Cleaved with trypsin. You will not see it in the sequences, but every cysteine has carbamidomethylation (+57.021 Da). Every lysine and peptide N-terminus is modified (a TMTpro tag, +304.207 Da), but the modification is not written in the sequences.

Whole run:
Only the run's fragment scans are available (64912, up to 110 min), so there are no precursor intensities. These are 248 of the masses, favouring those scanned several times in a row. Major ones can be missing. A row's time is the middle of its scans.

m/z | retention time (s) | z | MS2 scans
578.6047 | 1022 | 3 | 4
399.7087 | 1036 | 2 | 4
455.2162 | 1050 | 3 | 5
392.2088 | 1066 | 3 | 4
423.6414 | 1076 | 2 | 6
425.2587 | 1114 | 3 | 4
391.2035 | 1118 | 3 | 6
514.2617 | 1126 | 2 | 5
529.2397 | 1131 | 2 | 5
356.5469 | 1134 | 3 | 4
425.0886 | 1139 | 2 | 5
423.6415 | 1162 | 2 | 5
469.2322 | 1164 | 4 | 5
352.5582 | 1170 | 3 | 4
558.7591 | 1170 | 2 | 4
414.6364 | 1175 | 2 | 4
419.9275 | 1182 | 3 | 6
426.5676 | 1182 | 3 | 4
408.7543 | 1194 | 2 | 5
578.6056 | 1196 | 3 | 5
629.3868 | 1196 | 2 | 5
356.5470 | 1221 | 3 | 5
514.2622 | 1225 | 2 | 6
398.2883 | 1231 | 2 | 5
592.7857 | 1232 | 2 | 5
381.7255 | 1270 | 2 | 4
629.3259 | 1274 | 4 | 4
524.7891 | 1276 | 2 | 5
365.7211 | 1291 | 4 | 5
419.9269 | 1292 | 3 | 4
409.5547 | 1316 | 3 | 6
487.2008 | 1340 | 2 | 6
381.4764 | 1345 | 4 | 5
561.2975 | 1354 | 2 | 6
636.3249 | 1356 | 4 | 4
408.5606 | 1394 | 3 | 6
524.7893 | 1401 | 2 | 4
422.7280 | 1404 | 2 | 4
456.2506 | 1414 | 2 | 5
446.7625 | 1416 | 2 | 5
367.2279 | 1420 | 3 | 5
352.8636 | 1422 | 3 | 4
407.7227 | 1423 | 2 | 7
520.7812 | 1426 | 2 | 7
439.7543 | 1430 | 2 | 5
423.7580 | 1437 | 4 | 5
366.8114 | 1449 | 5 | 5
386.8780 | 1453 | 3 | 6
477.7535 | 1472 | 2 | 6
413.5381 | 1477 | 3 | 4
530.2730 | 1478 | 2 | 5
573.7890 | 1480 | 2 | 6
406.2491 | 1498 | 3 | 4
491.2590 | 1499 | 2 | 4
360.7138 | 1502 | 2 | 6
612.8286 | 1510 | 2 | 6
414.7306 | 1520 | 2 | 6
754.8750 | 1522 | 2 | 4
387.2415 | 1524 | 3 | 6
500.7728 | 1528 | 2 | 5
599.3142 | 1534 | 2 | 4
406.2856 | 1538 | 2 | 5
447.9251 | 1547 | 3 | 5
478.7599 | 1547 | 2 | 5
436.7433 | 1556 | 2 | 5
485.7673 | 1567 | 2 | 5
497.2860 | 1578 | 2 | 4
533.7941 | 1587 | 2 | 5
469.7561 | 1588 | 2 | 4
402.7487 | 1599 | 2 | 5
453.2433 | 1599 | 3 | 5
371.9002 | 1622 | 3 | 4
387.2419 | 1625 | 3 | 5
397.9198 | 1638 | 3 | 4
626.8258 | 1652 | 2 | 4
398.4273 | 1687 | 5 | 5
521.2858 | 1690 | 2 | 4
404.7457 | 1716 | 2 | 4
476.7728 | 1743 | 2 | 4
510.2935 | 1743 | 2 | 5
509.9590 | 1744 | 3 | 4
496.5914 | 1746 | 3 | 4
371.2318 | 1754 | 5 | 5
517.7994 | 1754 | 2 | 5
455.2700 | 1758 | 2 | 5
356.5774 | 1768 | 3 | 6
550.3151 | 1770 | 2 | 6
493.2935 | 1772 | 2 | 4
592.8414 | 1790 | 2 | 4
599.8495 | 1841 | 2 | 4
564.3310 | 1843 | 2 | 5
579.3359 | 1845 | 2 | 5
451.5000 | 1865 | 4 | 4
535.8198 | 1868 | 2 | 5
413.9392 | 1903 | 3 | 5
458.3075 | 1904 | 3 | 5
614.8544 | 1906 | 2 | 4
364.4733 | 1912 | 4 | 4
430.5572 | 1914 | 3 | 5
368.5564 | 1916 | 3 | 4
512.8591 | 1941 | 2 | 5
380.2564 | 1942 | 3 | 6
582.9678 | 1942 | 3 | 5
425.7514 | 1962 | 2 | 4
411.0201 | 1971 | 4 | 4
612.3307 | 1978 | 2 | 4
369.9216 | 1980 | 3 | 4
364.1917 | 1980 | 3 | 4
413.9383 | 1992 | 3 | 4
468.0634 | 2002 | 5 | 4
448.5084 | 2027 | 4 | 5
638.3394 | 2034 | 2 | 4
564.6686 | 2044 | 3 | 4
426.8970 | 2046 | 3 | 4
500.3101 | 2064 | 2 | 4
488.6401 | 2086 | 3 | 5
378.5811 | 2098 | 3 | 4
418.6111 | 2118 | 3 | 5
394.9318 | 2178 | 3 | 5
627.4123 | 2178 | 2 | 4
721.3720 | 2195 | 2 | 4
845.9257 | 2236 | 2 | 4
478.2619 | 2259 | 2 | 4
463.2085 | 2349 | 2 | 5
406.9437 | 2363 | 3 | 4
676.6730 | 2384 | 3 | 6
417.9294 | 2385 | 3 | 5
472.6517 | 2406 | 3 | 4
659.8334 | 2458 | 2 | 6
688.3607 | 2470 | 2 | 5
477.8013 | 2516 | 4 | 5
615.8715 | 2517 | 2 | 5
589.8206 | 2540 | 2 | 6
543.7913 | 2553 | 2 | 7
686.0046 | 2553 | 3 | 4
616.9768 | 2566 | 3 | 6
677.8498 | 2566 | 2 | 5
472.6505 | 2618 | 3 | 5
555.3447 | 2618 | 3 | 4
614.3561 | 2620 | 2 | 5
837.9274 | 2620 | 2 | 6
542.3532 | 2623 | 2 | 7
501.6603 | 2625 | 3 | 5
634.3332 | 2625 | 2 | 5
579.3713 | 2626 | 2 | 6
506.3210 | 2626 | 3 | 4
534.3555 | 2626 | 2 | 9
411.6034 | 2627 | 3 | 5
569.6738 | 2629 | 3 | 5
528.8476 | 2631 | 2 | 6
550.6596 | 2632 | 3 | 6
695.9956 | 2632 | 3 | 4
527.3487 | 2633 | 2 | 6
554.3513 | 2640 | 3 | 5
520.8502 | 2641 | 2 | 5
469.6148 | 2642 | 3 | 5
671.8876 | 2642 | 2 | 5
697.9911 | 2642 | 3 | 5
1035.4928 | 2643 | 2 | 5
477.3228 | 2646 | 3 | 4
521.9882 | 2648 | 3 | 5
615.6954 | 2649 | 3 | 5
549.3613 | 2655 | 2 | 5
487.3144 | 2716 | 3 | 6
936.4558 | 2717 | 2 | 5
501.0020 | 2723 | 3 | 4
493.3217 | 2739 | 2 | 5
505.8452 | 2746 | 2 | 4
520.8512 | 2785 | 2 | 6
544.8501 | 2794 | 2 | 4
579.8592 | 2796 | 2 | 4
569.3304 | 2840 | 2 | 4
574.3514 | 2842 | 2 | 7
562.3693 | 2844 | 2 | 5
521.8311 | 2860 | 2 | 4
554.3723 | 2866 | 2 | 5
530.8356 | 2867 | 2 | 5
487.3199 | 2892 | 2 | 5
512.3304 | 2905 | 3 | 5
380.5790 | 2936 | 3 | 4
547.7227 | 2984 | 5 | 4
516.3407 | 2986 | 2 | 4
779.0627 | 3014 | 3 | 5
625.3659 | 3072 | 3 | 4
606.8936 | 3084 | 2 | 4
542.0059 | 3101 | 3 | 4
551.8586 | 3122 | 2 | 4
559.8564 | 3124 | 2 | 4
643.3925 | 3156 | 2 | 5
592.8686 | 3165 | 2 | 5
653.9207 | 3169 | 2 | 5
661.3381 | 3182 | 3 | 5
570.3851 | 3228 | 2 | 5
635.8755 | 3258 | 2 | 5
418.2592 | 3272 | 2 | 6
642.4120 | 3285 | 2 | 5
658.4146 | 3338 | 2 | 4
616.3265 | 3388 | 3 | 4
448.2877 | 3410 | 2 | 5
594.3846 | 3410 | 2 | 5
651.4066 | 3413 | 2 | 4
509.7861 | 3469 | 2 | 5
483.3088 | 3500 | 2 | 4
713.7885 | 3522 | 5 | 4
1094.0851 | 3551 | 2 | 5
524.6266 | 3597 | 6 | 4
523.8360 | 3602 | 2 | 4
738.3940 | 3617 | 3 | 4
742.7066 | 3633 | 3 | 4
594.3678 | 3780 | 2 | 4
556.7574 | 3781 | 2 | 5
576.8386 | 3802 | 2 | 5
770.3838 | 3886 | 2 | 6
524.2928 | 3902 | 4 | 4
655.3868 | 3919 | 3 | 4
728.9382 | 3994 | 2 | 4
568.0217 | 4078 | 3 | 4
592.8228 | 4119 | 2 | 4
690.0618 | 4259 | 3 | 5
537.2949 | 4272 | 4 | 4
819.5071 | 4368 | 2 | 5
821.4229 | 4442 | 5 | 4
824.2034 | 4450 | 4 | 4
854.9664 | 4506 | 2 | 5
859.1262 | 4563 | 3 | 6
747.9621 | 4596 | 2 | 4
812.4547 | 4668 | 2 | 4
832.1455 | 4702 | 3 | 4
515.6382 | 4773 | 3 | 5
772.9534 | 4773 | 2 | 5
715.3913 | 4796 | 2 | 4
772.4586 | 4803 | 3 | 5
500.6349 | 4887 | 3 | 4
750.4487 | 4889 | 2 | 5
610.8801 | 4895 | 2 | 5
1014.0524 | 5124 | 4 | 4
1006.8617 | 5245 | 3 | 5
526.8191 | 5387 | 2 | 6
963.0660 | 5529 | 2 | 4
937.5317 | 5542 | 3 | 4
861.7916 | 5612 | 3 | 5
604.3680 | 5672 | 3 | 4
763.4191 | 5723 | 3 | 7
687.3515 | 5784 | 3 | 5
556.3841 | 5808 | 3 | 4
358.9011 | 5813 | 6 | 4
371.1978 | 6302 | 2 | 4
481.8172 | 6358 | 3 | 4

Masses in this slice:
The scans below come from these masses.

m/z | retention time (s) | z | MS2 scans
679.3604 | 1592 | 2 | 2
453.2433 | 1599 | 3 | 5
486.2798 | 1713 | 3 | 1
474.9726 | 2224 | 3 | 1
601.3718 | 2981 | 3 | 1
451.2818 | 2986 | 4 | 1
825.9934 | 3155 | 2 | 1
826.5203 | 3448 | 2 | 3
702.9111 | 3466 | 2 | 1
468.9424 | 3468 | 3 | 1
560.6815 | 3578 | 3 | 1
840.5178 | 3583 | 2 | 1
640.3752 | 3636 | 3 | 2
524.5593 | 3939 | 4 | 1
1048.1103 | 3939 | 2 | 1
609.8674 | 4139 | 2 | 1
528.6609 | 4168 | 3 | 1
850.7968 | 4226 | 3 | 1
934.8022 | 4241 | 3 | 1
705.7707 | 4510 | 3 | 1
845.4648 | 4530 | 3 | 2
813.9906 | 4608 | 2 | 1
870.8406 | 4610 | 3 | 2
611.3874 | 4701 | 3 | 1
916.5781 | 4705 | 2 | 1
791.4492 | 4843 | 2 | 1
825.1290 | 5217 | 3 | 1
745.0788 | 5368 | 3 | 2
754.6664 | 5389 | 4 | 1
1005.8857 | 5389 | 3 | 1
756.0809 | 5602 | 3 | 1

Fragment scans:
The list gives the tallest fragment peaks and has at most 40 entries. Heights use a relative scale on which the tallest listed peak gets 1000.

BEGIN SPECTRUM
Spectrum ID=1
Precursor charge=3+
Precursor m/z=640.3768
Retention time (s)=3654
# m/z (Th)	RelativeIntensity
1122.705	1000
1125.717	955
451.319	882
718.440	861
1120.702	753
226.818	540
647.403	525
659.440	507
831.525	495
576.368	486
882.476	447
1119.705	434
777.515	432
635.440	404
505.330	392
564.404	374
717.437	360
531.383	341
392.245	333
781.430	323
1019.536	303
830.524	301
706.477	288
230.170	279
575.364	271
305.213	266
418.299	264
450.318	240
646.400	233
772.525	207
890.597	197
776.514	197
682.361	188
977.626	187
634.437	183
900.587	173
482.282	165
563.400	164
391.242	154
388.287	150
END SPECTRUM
Matched peaks:
482.282  y4
682.361  y6 +AE
781.430  y7 +V
882.476  y8 +T
1019.536  y9 +H
418.299  b1 +L
531.383  b2 +I
659.440  b3 +Q
772.525  b4 +I
900.587  b5 +Q
305.213  intact tag
Match: LIQIQHTVAEVHAR (prob. 99%)

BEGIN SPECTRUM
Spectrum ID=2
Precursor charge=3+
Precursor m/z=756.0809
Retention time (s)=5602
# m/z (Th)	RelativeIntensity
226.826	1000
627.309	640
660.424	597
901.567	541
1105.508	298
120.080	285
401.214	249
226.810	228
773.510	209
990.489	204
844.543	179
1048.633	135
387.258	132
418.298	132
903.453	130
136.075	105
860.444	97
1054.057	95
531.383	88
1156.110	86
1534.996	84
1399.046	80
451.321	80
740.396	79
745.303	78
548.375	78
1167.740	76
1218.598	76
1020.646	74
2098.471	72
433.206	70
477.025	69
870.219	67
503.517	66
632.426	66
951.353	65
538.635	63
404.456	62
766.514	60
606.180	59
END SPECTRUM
Matched peaks:
401.214  y3 +PER
627.309  y5 +PE
740.396  y6 +I
903.453  y7 +Y
990.489  y8 +S
1105.508  y9 +D
1218.598  y10 +L
418.298  b1 +I
531.383  b2 +L
660.424  b3 +E
773.510  b4 +L
844.543  b5 +A
901.567  b6 +G
1048.633  b7 +F
632.426  a3
1020.646  a7
433.206  int. GFLD
120.080  imm(F)
136.075  imm(Y)
Match: ILELAGFLDSYIPEPER (prob. 99%)

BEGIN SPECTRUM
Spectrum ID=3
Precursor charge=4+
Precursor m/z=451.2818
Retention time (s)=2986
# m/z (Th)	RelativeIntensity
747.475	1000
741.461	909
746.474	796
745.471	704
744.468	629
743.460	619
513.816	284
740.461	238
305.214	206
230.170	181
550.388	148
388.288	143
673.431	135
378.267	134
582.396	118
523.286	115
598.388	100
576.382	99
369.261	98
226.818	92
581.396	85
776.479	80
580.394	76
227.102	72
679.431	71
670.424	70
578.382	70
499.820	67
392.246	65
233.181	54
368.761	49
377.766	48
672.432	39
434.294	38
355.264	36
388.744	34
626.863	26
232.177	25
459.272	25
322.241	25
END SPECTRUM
Matched peaks:
550.388  y2 +VK
679.431  y3 +E
776.479  y4 +P
388.744  y4^2+
392.246  b1 +S
523.286  b2 +M
513.816  b4^2+ +AK
626.863  b6^2+ +PE
434.294  y1-NH3
305.214  intact tag
Match: SMAKPEVK (prob. 90%)

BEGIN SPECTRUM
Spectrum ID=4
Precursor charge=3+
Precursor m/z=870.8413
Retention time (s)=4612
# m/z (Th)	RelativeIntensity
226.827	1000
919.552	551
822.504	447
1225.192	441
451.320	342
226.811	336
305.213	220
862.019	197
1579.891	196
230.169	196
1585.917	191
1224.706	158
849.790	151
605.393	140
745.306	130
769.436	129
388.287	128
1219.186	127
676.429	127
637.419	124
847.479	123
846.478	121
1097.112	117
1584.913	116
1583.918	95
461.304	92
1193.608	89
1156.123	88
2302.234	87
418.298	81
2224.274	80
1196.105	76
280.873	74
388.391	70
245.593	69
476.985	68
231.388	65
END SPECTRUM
Matched peaks: -
Match: no reliable match

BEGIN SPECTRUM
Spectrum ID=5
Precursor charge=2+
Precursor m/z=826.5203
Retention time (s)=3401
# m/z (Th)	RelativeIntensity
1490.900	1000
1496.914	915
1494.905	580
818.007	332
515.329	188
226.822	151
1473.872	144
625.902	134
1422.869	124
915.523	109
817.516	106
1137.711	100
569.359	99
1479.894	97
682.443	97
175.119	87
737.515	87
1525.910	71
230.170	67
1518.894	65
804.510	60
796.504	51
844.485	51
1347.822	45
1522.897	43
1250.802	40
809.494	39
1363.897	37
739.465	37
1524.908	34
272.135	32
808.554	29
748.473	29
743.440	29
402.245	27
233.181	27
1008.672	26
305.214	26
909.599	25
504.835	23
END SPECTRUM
Matched peaks:
175.119  y1 +R
402.245  y3 +LN
515.329  y4 +L
743.440  y6 +VE
844.485  y7 +T
915.523  y8 +A
737.515  b1 +K
808.554  b2 +A
909.599  b3 +T
1008.672  b4 +V
504.835  b4^2+
1137.711  b5 +E
569.359  b5^2+
1250.802  b6 +L
625.902  b6^2+
682.443  b7^2+ +L
739.465  b8^2+ +N
272.135  y2-NH3
817.516  precursor-H2O^2+
818.007  precursor-NH3^2+
305.214  intact tag
Match: KATVELLNR (prob. 99%)

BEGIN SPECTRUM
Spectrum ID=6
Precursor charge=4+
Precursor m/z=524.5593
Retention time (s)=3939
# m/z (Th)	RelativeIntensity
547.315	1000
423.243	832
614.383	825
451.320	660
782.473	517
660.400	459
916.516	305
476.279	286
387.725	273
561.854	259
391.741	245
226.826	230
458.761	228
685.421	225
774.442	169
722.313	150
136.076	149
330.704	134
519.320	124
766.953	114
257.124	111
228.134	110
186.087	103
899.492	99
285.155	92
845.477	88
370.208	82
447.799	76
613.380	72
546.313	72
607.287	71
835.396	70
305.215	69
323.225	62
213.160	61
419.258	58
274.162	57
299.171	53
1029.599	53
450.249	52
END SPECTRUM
Matched peaks:
451.320  y1 +K
614.383  y2 +Y
685.421  y3 +A
782.473  y4 +P
391.741  y4^2+
419.258  b1 +N
476.279  b2 +G
547.315  b3 +A
660.400  b4 +L
774.442  b5 +N
845.477  b6 +A
916.516  b7 +A
1029.599  b8 +I
899.492  b7-NH3
519.320  a3
186.087  int. NA
213.160  int. IV
228.134  int. LN
257.124  int. NAA
285.155  int. VGQ
299.171  int. ALN
370.208  int. ALNA
136.076  imm(Y)
305.215  intact tag
Match: NGALNAAIVGQPAYK (prob. 99%)

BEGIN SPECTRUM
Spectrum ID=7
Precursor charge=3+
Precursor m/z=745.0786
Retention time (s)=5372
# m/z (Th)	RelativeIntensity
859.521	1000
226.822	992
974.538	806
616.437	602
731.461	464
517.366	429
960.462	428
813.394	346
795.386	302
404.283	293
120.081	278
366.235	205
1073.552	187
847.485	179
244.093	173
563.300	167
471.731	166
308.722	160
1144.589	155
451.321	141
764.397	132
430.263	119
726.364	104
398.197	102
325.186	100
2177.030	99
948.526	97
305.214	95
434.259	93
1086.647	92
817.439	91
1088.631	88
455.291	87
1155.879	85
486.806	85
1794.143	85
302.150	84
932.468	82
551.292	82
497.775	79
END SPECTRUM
Matched peaks:
551.292  y5
764.397  y7 +NV
974.538  y9 +PI
434.259  b1 +E
563.300  b2 +E
726.364  b3 +Y
813.394  b4 +S
960.462  b5 +F
1073.552  b6 +L
1144.589  b7 +A
795.386  b4-H2O
932.468  a5
325.186  int. PIN
120.081  imm(F)
305.214  intact tag
Match: EEYSFLAIPINVGGVYR isolated at M+2 (prob. 90%)

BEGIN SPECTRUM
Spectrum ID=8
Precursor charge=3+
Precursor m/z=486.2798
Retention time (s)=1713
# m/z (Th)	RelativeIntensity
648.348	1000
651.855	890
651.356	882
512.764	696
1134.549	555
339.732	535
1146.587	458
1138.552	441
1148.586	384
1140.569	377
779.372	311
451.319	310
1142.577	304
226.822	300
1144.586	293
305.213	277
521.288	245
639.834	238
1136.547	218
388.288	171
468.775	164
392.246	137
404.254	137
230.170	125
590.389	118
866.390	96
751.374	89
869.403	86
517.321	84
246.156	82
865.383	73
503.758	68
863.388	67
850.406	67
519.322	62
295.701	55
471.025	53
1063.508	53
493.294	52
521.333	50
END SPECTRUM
Matched peaks:
451.319  y1 +K
339.732  y3^2+ +AR
404.254  y4^2+ +E
468.775  y5^2+ +E
392.246  b1 +S
521.288  b2 +E
779.372  b4 +EE
850.406  b5 +A
503.758  b6^2+ +R
590.389  y2-NH3
295.701  y2-NH3^2+
493.294  a2
751.374  a4
305.213  intact tag
Match: SEEEARK (prob. 99%)

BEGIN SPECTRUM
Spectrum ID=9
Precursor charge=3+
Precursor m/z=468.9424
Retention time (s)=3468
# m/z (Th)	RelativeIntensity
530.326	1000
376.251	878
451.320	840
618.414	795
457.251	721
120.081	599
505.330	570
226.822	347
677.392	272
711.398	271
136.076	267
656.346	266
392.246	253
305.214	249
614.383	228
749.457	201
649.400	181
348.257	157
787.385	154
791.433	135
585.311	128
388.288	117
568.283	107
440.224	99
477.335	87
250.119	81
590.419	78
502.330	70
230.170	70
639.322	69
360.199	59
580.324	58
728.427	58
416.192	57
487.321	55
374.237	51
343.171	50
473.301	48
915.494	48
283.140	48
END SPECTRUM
Matched peaks:
451.320  y1 +K
614.383  y2 +Y
728.427  y3 +N
376.251  b1 +A
473.301  b2 +P
530.326  b3 +G
677.392  b4 +F
791.433  b5 +N
711.398  y3-NH3
915.494  y5-NH3
348.257  a1
502.330  a3
649.400  a4
416.192  int. PGFN
120.081  imm(F)
136.076  imm(Y)
305.214  intact tag
Match: APGFNYK (prob. 99%)

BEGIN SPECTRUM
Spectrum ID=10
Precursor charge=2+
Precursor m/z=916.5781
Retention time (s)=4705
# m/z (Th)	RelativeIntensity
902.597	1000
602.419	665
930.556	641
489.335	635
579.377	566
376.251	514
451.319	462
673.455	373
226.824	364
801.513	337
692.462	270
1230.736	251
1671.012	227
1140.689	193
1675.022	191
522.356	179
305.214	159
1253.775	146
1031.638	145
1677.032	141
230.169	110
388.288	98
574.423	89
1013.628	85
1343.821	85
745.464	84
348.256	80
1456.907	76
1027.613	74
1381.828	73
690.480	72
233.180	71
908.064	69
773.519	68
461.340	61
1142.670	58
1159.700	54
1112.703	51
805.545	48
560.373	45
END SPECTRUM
Matched peaks:
451.319  y1 +K
522.356  y2 +A
579.377  y3 +G
692.462  y4 +L
805.545  y5 +L
902.597  y6 +P
1031.638  y7 +E
1159.700  y8 +Q
1230.736  y9 +A
1343.821  y10 +I
1456.907  y11 +L
376.251  b1 +A
489.335  b2 +L
602.419  b3 +I
673.455  b4 +A
801.513  b5 +Q
930.556  b6 +E
1027.613  b7 +P
1140.689  b8 +L
1253.775  b9 +L
1381.828  b11 +GA
1013.628  y7-H2O
1142.670  y8-NH3
348.256  a1
461.340  a2
574.423  a3
773.519  a5
1112.703  a8
908.064  precursor-NH3^2+
305.214  intact tag
Match: ALIAQEPLLGAK (prob. 99%)

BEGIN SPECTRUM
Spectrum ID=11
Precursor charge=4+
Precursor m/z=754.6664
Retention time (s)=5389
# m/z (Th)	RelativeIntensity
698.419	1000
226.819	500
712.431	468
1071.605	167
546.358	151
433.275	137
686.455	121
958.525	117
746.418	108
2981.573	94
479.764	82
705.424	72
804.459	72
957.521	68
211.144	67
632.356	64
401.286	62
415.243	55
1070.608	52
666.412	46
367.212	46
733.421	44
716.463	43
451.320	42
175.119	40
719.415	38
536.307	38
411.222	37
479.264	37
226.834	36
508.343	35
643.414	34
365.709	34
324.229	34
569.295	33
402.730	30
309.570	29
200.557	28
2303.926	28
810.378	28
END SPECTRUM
Matched peaks:
451.320  y1 +K
508.343  y2 +G
666.412  y4 +GT
733.421  b5
804.459  b6 +A
705.424  a5
Match: TQGAAAFEGAVIAYEPVWAIGTGK (prob. 55%)

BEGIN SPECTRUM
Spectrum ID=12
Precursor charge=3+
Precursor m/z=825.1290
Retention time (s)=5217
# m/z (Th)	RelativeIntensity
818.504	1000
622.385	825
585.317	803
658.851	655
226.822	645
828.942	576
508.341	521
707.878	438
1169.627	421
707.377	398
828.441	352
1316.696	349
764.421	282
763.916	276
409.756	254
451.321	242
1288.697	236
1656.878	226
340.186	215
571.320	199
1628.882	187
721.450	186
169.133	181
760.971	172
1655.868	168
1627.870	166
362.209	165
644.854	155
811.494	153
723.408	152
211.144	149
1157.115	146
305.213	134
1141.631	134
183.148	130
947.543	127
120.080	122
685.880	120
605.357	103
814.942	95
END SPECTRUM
Matched peaks:
451.321  y1 +K
508.341  y2 +G
622.385  y3 +N
721.450  y4 +V
818.504  y5 +P
409.756  y5^2+
947.543  y6 +E
723.408  b3 +RFD
362.209  b3^2+
1169.627  b7
585.317  b7^2+
1316.696  b8 +F
658.851  b8^2+
707.377  b9^2+ +P
763.916  b10^2+ +L
1655.868  b11 +E
828.441  b11^2+
605.357  y3-NH3
1141.631  a7
1288.697  a8
1627.870  a11
183.148  int. PL-CO
211.144  int. PL
340.186  int. PLE
120.080  imm(F)
305.213  intact tag
707.878  b9^2+ 13C
764.421  b10^2+ 13C
828.942  b11^2+ 13C
1628.882  a11 13C
1656.878  b11 13C
Match: RFDFLGEFPLEPVNGK (prob. 99%)

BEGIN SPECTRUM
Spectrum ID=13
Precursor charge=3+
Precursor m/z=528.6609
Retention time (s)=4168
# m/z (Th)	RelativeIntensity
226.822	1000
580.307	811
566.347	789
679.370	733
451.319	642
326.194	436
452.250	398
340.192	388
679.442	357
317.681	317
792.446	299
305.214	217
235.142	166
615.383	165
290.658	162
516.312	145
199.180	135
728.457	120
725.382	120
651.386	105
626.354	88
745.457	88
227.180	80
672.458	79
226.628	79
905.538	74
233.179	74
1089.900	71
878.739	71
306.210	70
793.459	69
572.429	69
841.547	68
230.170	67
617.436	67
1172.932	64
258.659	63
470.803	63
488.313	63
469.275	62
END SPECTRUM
Matched peaks:
451.319  y1 +K
566.347  y2 +D
679.442  y3 +L
452.250  b1 +M(+15.99)
580.307  b2 +Q
679.370  b3 +V
792.446  b4 +I
905.538  b5 +L
516.312  b2-CH4SO
728.457  b4-CH4SO
841.547  b5-CH4SO
651.386  a3
305.214  intact tag
Match: M(+15.99)QVILLDK (prob. 99%)

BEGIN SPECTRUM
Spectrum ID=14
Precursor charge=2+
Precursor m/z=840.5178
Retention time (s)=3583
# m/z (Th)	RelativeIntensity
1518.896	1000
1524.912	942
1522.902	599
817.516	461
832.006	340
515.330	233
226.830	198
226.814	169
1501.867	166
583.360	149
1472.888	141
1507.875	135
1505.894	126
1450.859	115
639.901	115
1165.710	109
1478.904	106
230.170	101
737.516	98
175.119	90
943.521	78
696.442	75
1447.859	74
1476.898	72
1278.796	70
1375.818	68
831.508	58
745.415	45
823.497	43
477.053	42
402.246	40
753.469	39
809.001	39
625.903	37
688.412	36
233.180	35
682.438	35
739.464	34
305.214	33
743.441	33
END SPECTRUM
Against scan 5, this peptide measures about 27.99 Da heavier. The peaks in common include scan 5's b1, y1, y3, y4 and y6. Moved by the same mass, divided by the ion's charge: scan 5's b5 to 1165.710, b5^2+ to 583.360, b6 to 1278.796, b6^2+ to 639.901, b7^2+ to 696.442.
Matched peaks:
175.119  y1 +R
402.246  y3 +LN
515.330  y4 +L
743.441  y6 +VE
943.521  y8 +AT(+27.99)
737.516  b1 +K
1165.710  b5
583.360  b5^2+
1278.796  b6 +L
639.901  b6^2+
696.442  b7^2+ +L
753.469  b8^2+ +N
831.508  precursor-H2O^2+
832.006  precursor-NH3^2+
305.214  intact tag
Match: KAT(+27.99)VELLNR (prob. 90%)

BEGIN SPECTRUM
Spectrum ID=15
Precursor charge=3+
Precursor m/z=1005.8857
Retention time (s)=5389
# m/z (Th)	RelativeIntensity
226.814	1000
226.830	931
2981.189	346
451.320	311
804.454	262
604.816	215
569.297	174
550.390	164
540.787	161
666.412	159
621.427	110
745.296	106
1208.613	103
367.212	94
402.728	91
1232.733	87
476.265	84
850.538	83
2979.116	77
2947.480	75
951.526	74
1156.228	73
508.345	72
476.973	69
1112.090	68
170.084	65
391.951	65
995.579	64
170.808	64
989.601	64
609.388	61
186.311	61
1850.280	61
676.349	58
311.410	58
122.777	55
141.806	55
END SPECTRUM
Matched peaks:
451.320  y1 +K
508.345  y2 +G
609.388  y3 +T
666.412  y4 +G
850.538  y6 +AI
1232.733  y9 +PVW
804.454  b6
951.526  b7 +F
1208.613  b10 +EGA
Match: TQGAAAFEGAVIAYEPVWAIGTGK (prob. 90%)

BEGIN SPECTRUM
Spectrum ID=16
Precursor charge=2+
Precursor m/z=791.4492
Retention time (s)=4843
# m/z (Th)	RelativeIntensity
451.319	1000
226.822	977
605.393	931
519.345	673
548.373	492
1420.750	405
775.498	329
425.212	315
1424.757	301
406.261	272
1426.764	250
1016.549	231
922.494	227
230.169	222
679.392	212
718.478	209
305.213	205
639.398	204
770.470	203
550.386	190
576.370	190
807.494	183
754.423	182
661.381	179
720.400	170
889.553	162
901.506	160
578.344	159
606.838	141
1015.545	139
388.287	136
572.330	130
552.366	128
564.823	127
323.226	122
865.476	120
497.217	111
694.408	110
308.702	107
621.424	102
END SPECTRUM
Matched peaks:
425.212  y3 +SYR
305.213  intact tag
Match: QQLAALIDSYR (prob. 60%)

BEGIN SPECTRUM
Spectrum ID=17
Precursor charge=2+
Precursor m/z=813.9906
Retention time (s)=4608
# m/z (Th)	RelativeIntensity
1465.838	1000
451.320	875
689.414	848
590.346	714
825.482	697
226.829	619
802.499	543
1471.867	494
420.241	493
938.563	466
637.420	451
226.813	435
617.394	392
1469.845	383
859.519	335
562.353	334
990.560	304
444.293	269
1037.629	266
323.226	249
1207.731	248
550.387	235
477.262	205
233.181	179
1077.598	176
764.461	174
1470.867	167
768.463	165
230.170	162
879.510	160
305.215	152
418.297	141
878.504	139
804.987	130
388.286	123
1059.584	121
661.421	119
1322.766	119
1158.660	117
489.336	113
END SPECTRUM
Matched peaks:
451.320  y1 +K
550.387  y2 +V
637.420  y3 +S
768.463  y4 +M
825.482  y5 +G
938.563  y6 +L
1037.629  y7 +V
1207.731  y9 +GL
420.241  b1 +D
477.262  b2 +G
590.346  b3 +L
689.414  b4 +V
802.499  b5 +L
859.519  b6 +G
990.560  b7 +M
1077.598  b8 +S
1059.584  b8-H2O
1158.660  b9-H2O
562.353  a3
661.421  a4
804.987  precursor-H2O^2+
305.215  intact tag
Match: DGLVLGMSVK (prob. 99%)

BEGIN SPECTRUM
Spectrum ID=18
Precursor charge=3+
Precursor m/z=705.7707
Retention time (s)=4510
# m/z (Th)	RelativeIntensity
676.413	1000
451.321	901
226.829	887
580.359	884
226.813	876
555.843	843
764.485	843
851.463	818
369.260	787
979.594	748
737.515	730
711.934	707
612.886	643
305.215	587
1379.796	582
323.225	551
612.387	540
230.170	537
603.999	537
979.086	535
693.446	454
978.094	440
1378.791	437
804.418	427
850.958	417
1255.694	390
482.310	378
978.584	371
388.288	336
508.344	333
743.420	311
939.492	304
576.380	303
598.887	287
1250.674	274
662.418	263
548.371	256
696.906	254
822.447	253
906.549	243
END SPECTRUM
Matched peaks:
451.321  y1 +K
580.359  y2 +E
693.446  y3 +I
764.485  y4 +A
1378.791  y9
737.515  b1 +K
369.260  b1^2+
482.310  b3^2+ +PE
555.843  b4^2+ +F
612.387  b5^2+ +L
676.413  b6^2+ +Q
711.934  b7^2+ +A
305.215  intact tag
612.886  b5^2+ 13C
1379.796  y9 13C
Match: KPEFLQAIEK (prob. 99%)

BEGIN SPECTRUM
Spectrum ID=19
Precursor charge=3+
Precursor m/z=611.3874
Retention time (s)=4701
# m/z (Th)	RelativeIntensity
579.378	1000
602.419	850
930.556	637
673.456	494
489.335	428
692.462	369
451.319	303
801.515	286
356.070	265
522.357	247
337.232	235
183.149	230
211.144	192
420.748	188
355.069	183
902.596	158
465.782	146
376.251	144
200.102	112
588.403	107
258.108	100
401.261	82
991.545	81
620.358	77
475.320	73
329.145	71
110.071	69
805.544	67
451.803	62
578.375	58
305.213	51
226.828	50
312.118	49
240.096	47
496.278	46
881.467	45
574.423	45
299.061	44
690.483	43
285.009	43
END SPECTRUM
Same neutral mass as scan 10, in a different charge state and at about the same time. Shared peaks include scan 10's b5, b6, y1, y2, y3, y4, y5 and y6.
Matched peaks:
451.319  y1 +K
522.357  y2 +A
579.378  y3 +G
692.462  y4 +L
805.544  y5 +L
902.596  y6 +P
451.803  y6^2+
376.251  b1 +A
489.335  b2 +L
602.419  b3 +I
673.456  b4 +A
801.515  b5 +Q
930.556  b6 +E
574.423  a3
183.149  int. PL-CO
200.102  int. AQ
211.144  int. PL
240.096  int. QE-H2O
258.108  int. QE
329.145  int. AQE
305.213  intact tag
Match: ALIAQEPLLGAK (prob. 99%)

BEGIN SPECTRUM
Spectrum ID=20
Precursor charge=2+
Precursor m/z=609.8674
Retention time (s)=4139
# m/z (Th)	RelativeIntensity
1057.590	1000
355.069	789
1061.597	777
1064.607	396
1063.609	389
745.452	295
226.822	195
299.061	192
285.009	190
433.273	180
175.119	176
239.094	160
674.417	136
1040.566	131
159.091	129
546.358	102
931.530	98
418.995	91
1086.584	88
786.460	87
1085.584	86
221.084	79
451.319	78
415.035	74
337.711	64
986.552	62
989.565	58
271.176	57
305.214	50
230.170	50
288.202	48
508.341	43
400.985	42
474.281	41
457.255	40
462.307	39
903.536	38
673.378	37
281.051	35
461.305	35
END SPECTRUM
Matched peaks:
175.119  y1 +R
288.202  y2 +L
474.281  y3 +W
673.378  y5 +QA
786.460  y6 +I
433.273  b1 +Q
546.358  b2 +I
674.417  b3 +Q
745.452  b4 +A
931.530  b5 +W
271.176  y2-NH3
457.255  y3-NH3
903.536  a5
159.091  imm(W)
305.214  intact tag
Match: QIQAWLR (prob. 99%)

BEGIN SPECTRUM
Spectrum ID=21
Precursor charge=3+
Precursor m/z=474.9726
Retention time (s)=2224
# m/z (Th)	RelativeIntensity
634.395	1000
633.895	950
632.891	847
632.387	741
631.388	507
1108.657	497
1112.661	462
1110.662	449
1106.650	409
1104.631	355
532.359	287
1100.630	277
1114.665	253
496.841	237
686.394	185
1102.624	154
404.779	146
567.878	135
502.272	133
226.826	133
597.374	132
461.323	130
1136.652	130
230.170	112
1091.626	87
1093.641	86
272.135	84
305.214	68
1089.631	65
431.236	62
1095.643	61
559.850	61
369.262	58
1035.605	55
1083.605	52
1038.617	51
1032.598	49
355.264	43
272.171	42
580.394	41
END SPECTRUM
Matched peaks:
431.236  y4
502.272  y5 +A
686.394  y7 +AI
369.262  b1^2+ +K
404.779  b2^2+ +A
461.323  b3^2+ +I
496.841  b4^2+ +A
532.359  b5^2+ +A
567.878  b6^2+ +A
272.135  y2-NH3
305.214  intact tag
Match: KAIAAANR (prob. 99%)

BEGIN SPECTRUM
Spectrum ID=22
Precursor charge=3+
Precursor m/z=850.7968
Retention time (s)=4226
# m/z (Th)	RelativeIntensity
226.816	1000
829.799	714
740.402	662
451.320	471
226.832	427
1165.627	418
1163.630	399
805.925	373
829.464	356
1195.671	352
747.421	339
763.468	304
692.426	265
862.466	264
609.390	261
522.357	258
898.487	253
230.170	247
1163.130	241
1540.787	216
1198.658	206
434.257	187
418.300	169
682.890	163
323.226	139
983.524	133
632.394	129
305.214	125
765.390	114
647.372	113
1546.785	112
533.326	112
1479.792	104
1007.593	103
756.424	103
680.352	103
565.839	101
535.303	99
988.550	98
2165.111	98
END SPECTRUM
Matched peaks:
451.320  y1 +K
522.357  y2 +A
609.390  y3 +S
756.424  y4 +M(+15.99)
434.257  b1 +E
535.303  b2 +T
565.839  b4^2+ +YK
647.372  b5^2+ +Y
682.890  b6^2+ +A
1479.792  b7 +D
740.402  b7^2+
805.925  b8^2+ +M
862.466  b9^2+ +L
692.426  y4-CH4SO
763.468  y5-CH4SO
1007.593  y7-CH4SO
680.352  b3-H2O
829.464  precursor-CH4SO^3+
305.214  intact tag
829.799  precursor-CH4SO^3+ 13C
Match: ETYKYADMLAM(+15.99)SAK (prob. 99%)

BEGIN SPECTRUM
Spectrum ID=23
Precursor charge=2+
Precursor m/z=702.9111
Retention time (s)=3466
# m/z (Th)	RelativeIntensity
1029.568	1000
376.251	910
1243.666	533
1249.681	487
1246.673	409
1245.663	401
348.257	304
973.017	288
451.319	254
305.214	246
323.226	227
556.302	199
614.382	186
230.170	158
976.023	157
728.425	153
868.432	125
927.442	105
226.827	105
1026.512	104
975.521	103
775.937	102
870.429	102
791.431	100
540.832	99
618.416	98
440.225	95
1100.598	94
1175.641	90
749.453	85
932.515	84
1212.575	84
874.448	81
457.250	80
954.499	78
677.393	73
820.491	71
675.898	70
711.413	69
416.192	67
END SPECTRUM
Same neutral mass as scan 9, at another charge and at about the same time. Shared peaks include scan 9's b1, b4, b5, y1, y2 and y3.
Matched peaks:
451.319  y1 +K
614.382  y2 +Y
728.425  y3 +N
932.515  y5 +GF
1029.568  y6 +P
376.251  b1 +A
677.393  b4 +PGF
791.431  b5 +N
954.499  b6 +Y
348.257  a1
416.192  int. PGFN
305.214  intact tag
Match: APGFNYK (prob. 99%)

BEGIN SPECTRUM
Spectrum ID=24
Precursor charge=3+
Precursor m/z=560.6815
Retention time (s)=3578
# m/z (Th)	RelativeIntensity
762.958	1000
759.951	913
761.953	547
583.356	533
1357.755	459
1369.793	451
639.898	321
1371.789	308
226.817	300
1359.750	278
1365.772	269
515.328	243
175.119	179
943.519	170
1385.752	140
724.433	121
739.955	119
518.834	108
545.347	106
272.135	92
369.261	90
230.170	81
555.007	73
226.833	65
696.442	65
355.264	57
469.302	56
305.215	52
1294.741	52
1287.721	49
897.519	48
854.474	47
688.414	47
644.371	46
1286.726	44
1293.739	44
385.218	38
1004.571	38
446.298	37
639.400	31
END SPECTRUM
The same neutral mass as scan 14, at another charge and at about the same time. Recurring here: that scan's b5^2+, b6^2+, b7^2+, y1, y4 and y8.
Matched peaks:
175.119  y1 +R
515.328  y4 +LLN
644.371  y5 +E
943.519  y8 +AT(+27.99)V
369.261  b1^2+ +K
469.302  b3^2+ +AT(+27.99)
518.834  b4^2+ +V
583.356  b5^2+ +E
639.898  b6^2+ +L
696.442  b7^2+ +L
272.135  y2-NH3
385.218  y3-NH3
854.474  y7-H2O
555.007  precursor-NH3^3+
305.215  intact tag
Match: KAT(+27.99)VELLNR (prob. 90%)

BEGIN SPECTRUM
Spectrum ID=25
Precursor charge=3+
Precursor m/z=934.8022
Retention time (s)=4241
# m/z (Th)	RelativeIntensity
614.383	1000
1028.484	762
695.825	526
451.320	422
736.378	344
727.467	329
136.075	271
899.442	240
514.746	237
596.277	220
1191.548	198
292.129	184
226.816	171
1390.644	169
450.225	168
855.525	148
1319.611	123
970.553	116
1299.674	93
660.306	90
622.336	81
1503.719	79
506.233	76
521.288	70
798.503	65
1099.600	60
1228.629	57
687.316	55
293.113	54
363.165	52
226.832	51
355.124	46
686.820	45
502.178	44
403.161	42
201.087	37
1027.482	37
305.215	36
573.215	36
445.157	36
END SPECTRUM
Matched peaks:
451.320  y1 +K
614.383  y2 +Y
727.467  y3 +I
798.503  y4 +A
855.525  y5 +G
970.553  y6 +D
1099.600  y7 +E
1228.629  y8 +E
1299.674  y9 +A
521.288  b2 +SE
622.336  b3 +T
736.378  b4 +N
899.442  b5 +Y
1028.484  b6 +E
1191.548  b7 +Y
1319.611  b8 +Q
1390.644  b9 +A
1503.719  b10 +I
201.087  int. AE
292.129  int. YQ
293.113  int. YE
363.165  int. YQA
445.157  int. AEED
136.075  imm(Y)
305.215  intact tag
Match: SETNYEYQAIAEEDGAIYK (prob. 99%)

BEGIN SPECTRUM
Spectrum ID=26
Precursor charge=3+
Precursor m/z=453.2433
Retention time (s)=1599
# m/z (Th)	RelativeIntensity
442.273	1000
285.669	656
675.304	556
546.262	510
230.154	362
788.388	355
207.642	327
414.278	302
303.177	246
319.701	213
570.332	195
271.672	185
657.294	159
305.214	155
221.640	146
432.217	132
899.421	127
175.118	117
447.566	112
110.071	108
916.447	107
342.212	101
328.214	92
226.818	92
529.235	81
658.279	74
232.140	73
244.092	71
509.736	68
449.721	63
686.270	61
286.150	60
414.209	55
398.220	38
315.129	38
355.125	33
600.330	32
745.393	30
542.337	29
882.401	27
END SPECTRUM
Matched peaks:
175.118  y1 +R
232.140  y2 +G
303.177  y3 +A
432.217  y4 +E
546.262  y5 +N
675.304  y6 +E
788.388  y7 +L
916.447  y8 +Q
442.273  b1 +H
221.640  b1^2+
570.332  b2 +Q
285.669  b2^2+
342.212  b3^2+ +L
286.150  y3-NH3
414.209  y4-H2O
529.235  y5-NH3
657.294  y6-H2O
658.279  y6-NH3
899.421  y8-NH3
449.721  y8-H2O^2+
398.220  b4-NH3^2+
414.278  a1
542.337  a2
447.566  precursor-NH3^3+
244.092  int. EN
315.129  int. NEA
110.071  imm(H)
305.214  intact tag
Match: HQLENEAGR (prob. 99%)

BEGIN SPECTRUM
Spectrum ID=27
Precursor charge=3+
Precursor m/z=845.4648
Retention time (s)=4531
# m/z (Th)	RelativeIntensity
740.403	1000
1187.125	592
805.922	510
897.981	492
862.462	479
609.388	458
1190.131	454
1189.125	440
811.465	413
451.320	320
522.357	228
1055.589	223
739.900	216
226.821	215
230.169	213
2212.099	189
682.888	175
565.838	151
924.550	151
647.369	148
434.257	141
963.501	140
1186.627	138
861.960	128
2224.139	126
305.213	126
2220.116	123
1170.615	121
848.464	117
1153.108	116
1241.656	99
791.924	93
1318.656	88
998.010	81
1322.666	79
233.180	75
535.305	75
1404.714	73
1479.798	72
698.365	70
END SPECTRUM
Relative to scan 22, the neutral mass is about 16.00 Da lighter. Recurring here: scan 22's b6^2+, b7, b7^2+, b8^2+, b9^2+, y1, y2 and y3.
Matched peaks:
451.320  y1 +K
522.357  y2 +A
609.388  y3 +S
811.465  y5 +AM
924.550  y6 +L
1055.589  y7 +M
1170.615  y8 +D
1241.656  y9 +A
1404.714  y10 +Y
434.257  b1 +E
535.305  b2 +T
698.365  b3 +Y
565.838  b4^2+ +K
647.369  b5^2+ +Y
682.888  b6^2+ +A
1479.798  b7 +D
740.403  b7^2+
805.922  b8^2+ +M
862.462  b9^2+ +L
897.981  b10^2+ +A
963.501  b11^2+ +M
998.010  b12-H2O^2+
305.213  intact tag
Match: ETYKYADMLAMSAK (prob. 99%)

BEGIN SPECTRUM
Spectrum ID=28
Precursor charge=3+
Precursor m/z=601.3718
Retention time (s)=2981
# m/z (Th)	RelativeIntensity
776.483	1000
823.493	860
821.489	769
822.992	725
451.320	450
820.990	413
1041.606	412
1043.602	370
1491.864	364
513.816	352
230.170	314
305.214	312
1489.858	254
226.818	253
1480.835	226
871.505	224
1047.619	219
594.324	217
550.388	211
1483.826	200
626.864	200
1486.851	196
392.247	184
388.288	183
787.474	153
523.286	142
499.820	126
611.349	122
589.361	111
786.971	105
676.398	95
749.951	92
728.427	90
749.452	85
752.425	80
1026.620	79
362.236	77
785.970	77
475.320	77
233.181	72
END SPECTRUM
Same neutral mass as scan 3, in a different charge state and at about the same time. Recurring here: that scan's b1, b2, b4^2+, b6^2+, y2 and y4.
Matched peaks:
451.320  y1 +K
550.388  y2 +V
776.483  y4 +PE
392.247  b1 +S
523.286  b2 +M
594.324  b3 +A
1026.620  b4 +K
513.816  b4^2+
626.864  b6^2+ +PE
676.398  b7^2+ +V
305.214  intact tag
Match: SMAKPEVK (prob. 99%)

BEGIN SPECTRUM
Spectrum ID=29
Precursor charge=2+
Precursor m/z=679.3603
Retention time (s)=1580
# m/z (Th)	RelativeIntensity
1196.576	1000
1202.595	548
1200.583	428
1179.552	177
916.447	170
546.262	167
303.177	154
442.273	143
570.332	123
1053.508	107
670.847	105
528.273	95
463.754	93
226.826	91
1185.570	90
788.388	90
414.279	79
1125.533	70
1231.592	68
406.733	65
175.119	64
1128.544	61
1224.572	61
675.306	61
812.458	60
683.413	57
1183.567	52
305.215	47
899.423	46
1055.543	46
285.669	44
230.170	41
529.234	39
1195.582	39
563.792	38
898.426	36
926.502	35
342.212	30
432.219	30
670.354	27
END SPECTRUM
The same neutral mass as scan 26, at another charge and at about the same time. Recurring here: scan 26's b2, y1, y3, y4, y5, y6, y7 and y8.
Matched peaks:
175.119  y1 +R
303.177  y3 +AG
432.219  y4 +E
546.262  y5 +N
675.306  y6 +E
788.388  y7 +L
916.447  y8 +Q
442.273  b1 +H
570.332  b2 +Q
683.413  b3 +L
812.458  b4 +E
406.733  b4^2+
926.502  b5 +N
463.754  b5^2+
1055.543  b6 +E
528.273  b6^2+
563.792  b7^2+ +A
529.234  y5-NH3
899.423  y8-NH3
414.279  a1
670.354  precursor-H2O^2+
670.847  precursor-NH3^2+
305.215  intact tag
Match: HQLENEAGR (prob. 99%)

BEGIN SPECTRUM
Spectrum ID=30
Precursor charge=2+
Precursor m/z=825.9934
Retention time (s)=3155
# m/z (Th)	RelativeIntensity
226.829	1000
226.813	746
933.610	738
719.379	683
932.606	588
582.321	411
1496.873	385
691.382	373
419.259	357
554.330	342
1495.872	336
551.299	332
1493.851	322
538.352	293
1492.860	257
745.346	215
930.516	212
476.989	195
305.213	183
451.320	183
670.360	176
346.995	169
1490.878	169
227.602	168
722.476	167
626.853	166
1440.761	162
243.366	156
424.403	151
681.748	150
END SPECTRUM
Matched peaks:
451.320  y1 +K
538.352  y2 +S
722.476  y4 +LA
932.606  y6 +PI
419.259  b1 +N
582.321  b2 +Y
719.379  b3 +H
554.330  a2
691.382  a3
305.213  intact tag
Match: NYHPILASK (prob. 99%)

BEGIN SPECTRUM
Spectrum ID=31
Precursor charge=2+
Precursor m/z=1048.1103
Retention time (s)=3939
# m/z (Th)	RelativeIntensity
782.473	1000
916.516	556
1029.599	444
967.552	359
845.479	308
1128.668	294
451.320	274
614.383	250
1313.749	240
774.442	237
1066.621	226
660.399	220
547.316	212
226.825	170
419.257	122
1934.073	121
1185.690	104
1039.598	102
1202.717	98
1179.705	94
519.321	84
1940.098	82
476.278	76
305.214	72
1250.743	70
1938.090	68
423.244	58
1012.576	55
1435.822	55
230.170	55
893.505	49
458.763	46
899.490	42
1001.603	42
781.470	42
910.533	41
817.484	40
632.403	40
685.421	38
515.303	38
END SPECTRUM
Same neutral mass as scan 6, at another charge and at about the same time. Shared peaks include that scan's b5, b6, b7, b8, y1, y2, y3 and y4.
Matched peaks:
451.320  y1 +K
614.383  y2 +Y
685.421  y3 +A
782.473  y4 +P
910.533  y5 +Q
967.552  y6 +G
1066.621  y7 +V
1179.705  y8 +I
1250.743  y9 +A
1435.822  y11 +NA
419.257  b1 +N
476.278  b2 +G
547.316  b3 +A
660.399  b4 +L
774.442  b5 +N
845.479  b6 +A
916.516  b7 +A
1029.599  b8 +I
1128.668  b9 +V
1185.690  b10 +G
1313.749  b11 +Q
893.505  y5-NH3
899.490  b7-NH3
1012.576  b8-NH3
519.321  a3
632.403  a4
817.484  a6
1001.603  a8
1039.598  precursor-NH3^2+
305.214  intact tag
Match: NGALNAAIVGQPAYK (prob. 99%)

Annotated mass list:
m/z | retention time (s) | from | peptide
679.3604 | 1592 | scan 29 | HQLENEAGR
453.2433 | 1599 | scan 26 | HQLENEAGR
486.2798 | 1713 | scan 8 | SEEEARK
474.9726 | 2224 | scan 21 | KAIAAANR
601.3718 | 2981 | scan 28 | SMAKPEVK
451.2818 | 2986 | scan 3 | SMAKPEVK
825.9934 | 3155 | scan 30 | NYHPILASK
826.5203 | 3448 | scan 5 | KATVELLNR
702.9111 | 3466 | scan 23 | APGFNYK
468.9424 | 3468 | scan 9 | APGFNYK
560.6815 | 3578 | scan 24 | KAT(+27.99)VELLNR
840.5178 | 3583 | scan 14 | KAT(+27.99)VELLNR
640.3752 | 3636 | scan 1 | LIQIQHTVAEVHAR
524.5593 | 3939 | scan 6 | NGALNAAIVGQPAYK
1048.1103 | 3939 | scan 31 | NGALNAAIVGQPAYK
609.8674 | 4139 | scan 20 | QIQAWLR
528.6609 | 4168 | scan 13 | M(+15.99)QVILLDK
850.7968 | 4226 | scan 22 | ETYKYADMLAM(+15.99)SAK
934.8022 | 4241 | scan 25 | SETNYEYQAIAEEDGAIYK
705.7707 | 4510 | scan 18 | KPEFLQAIEK
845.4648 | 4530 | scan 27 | ETYKYADMLAMSAK
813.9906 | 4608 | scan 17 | DGLVLGMSVK
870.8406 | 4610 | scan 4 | no label
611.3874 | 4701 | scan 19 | ALIAQEPLLGAK
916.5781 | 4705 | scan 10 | ALIAQEPLLGAK
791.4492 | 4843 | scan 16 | QQLAALIDSYR (uncertain)
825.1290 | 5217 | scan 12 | RFDFLGEFPLEPVNGK
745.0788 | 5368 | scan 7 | EEYSFLAIPINVGGVYR isolated at M+2
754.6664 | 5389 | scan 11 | TQGAAAFEGAVIAYEPVWAIGTGK (uncertain)
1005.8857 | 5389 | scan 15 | TQGAAAFEGAVIAYEPVWAIGTGK
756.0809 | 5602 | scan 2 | ILELAGFLDSYIPEPER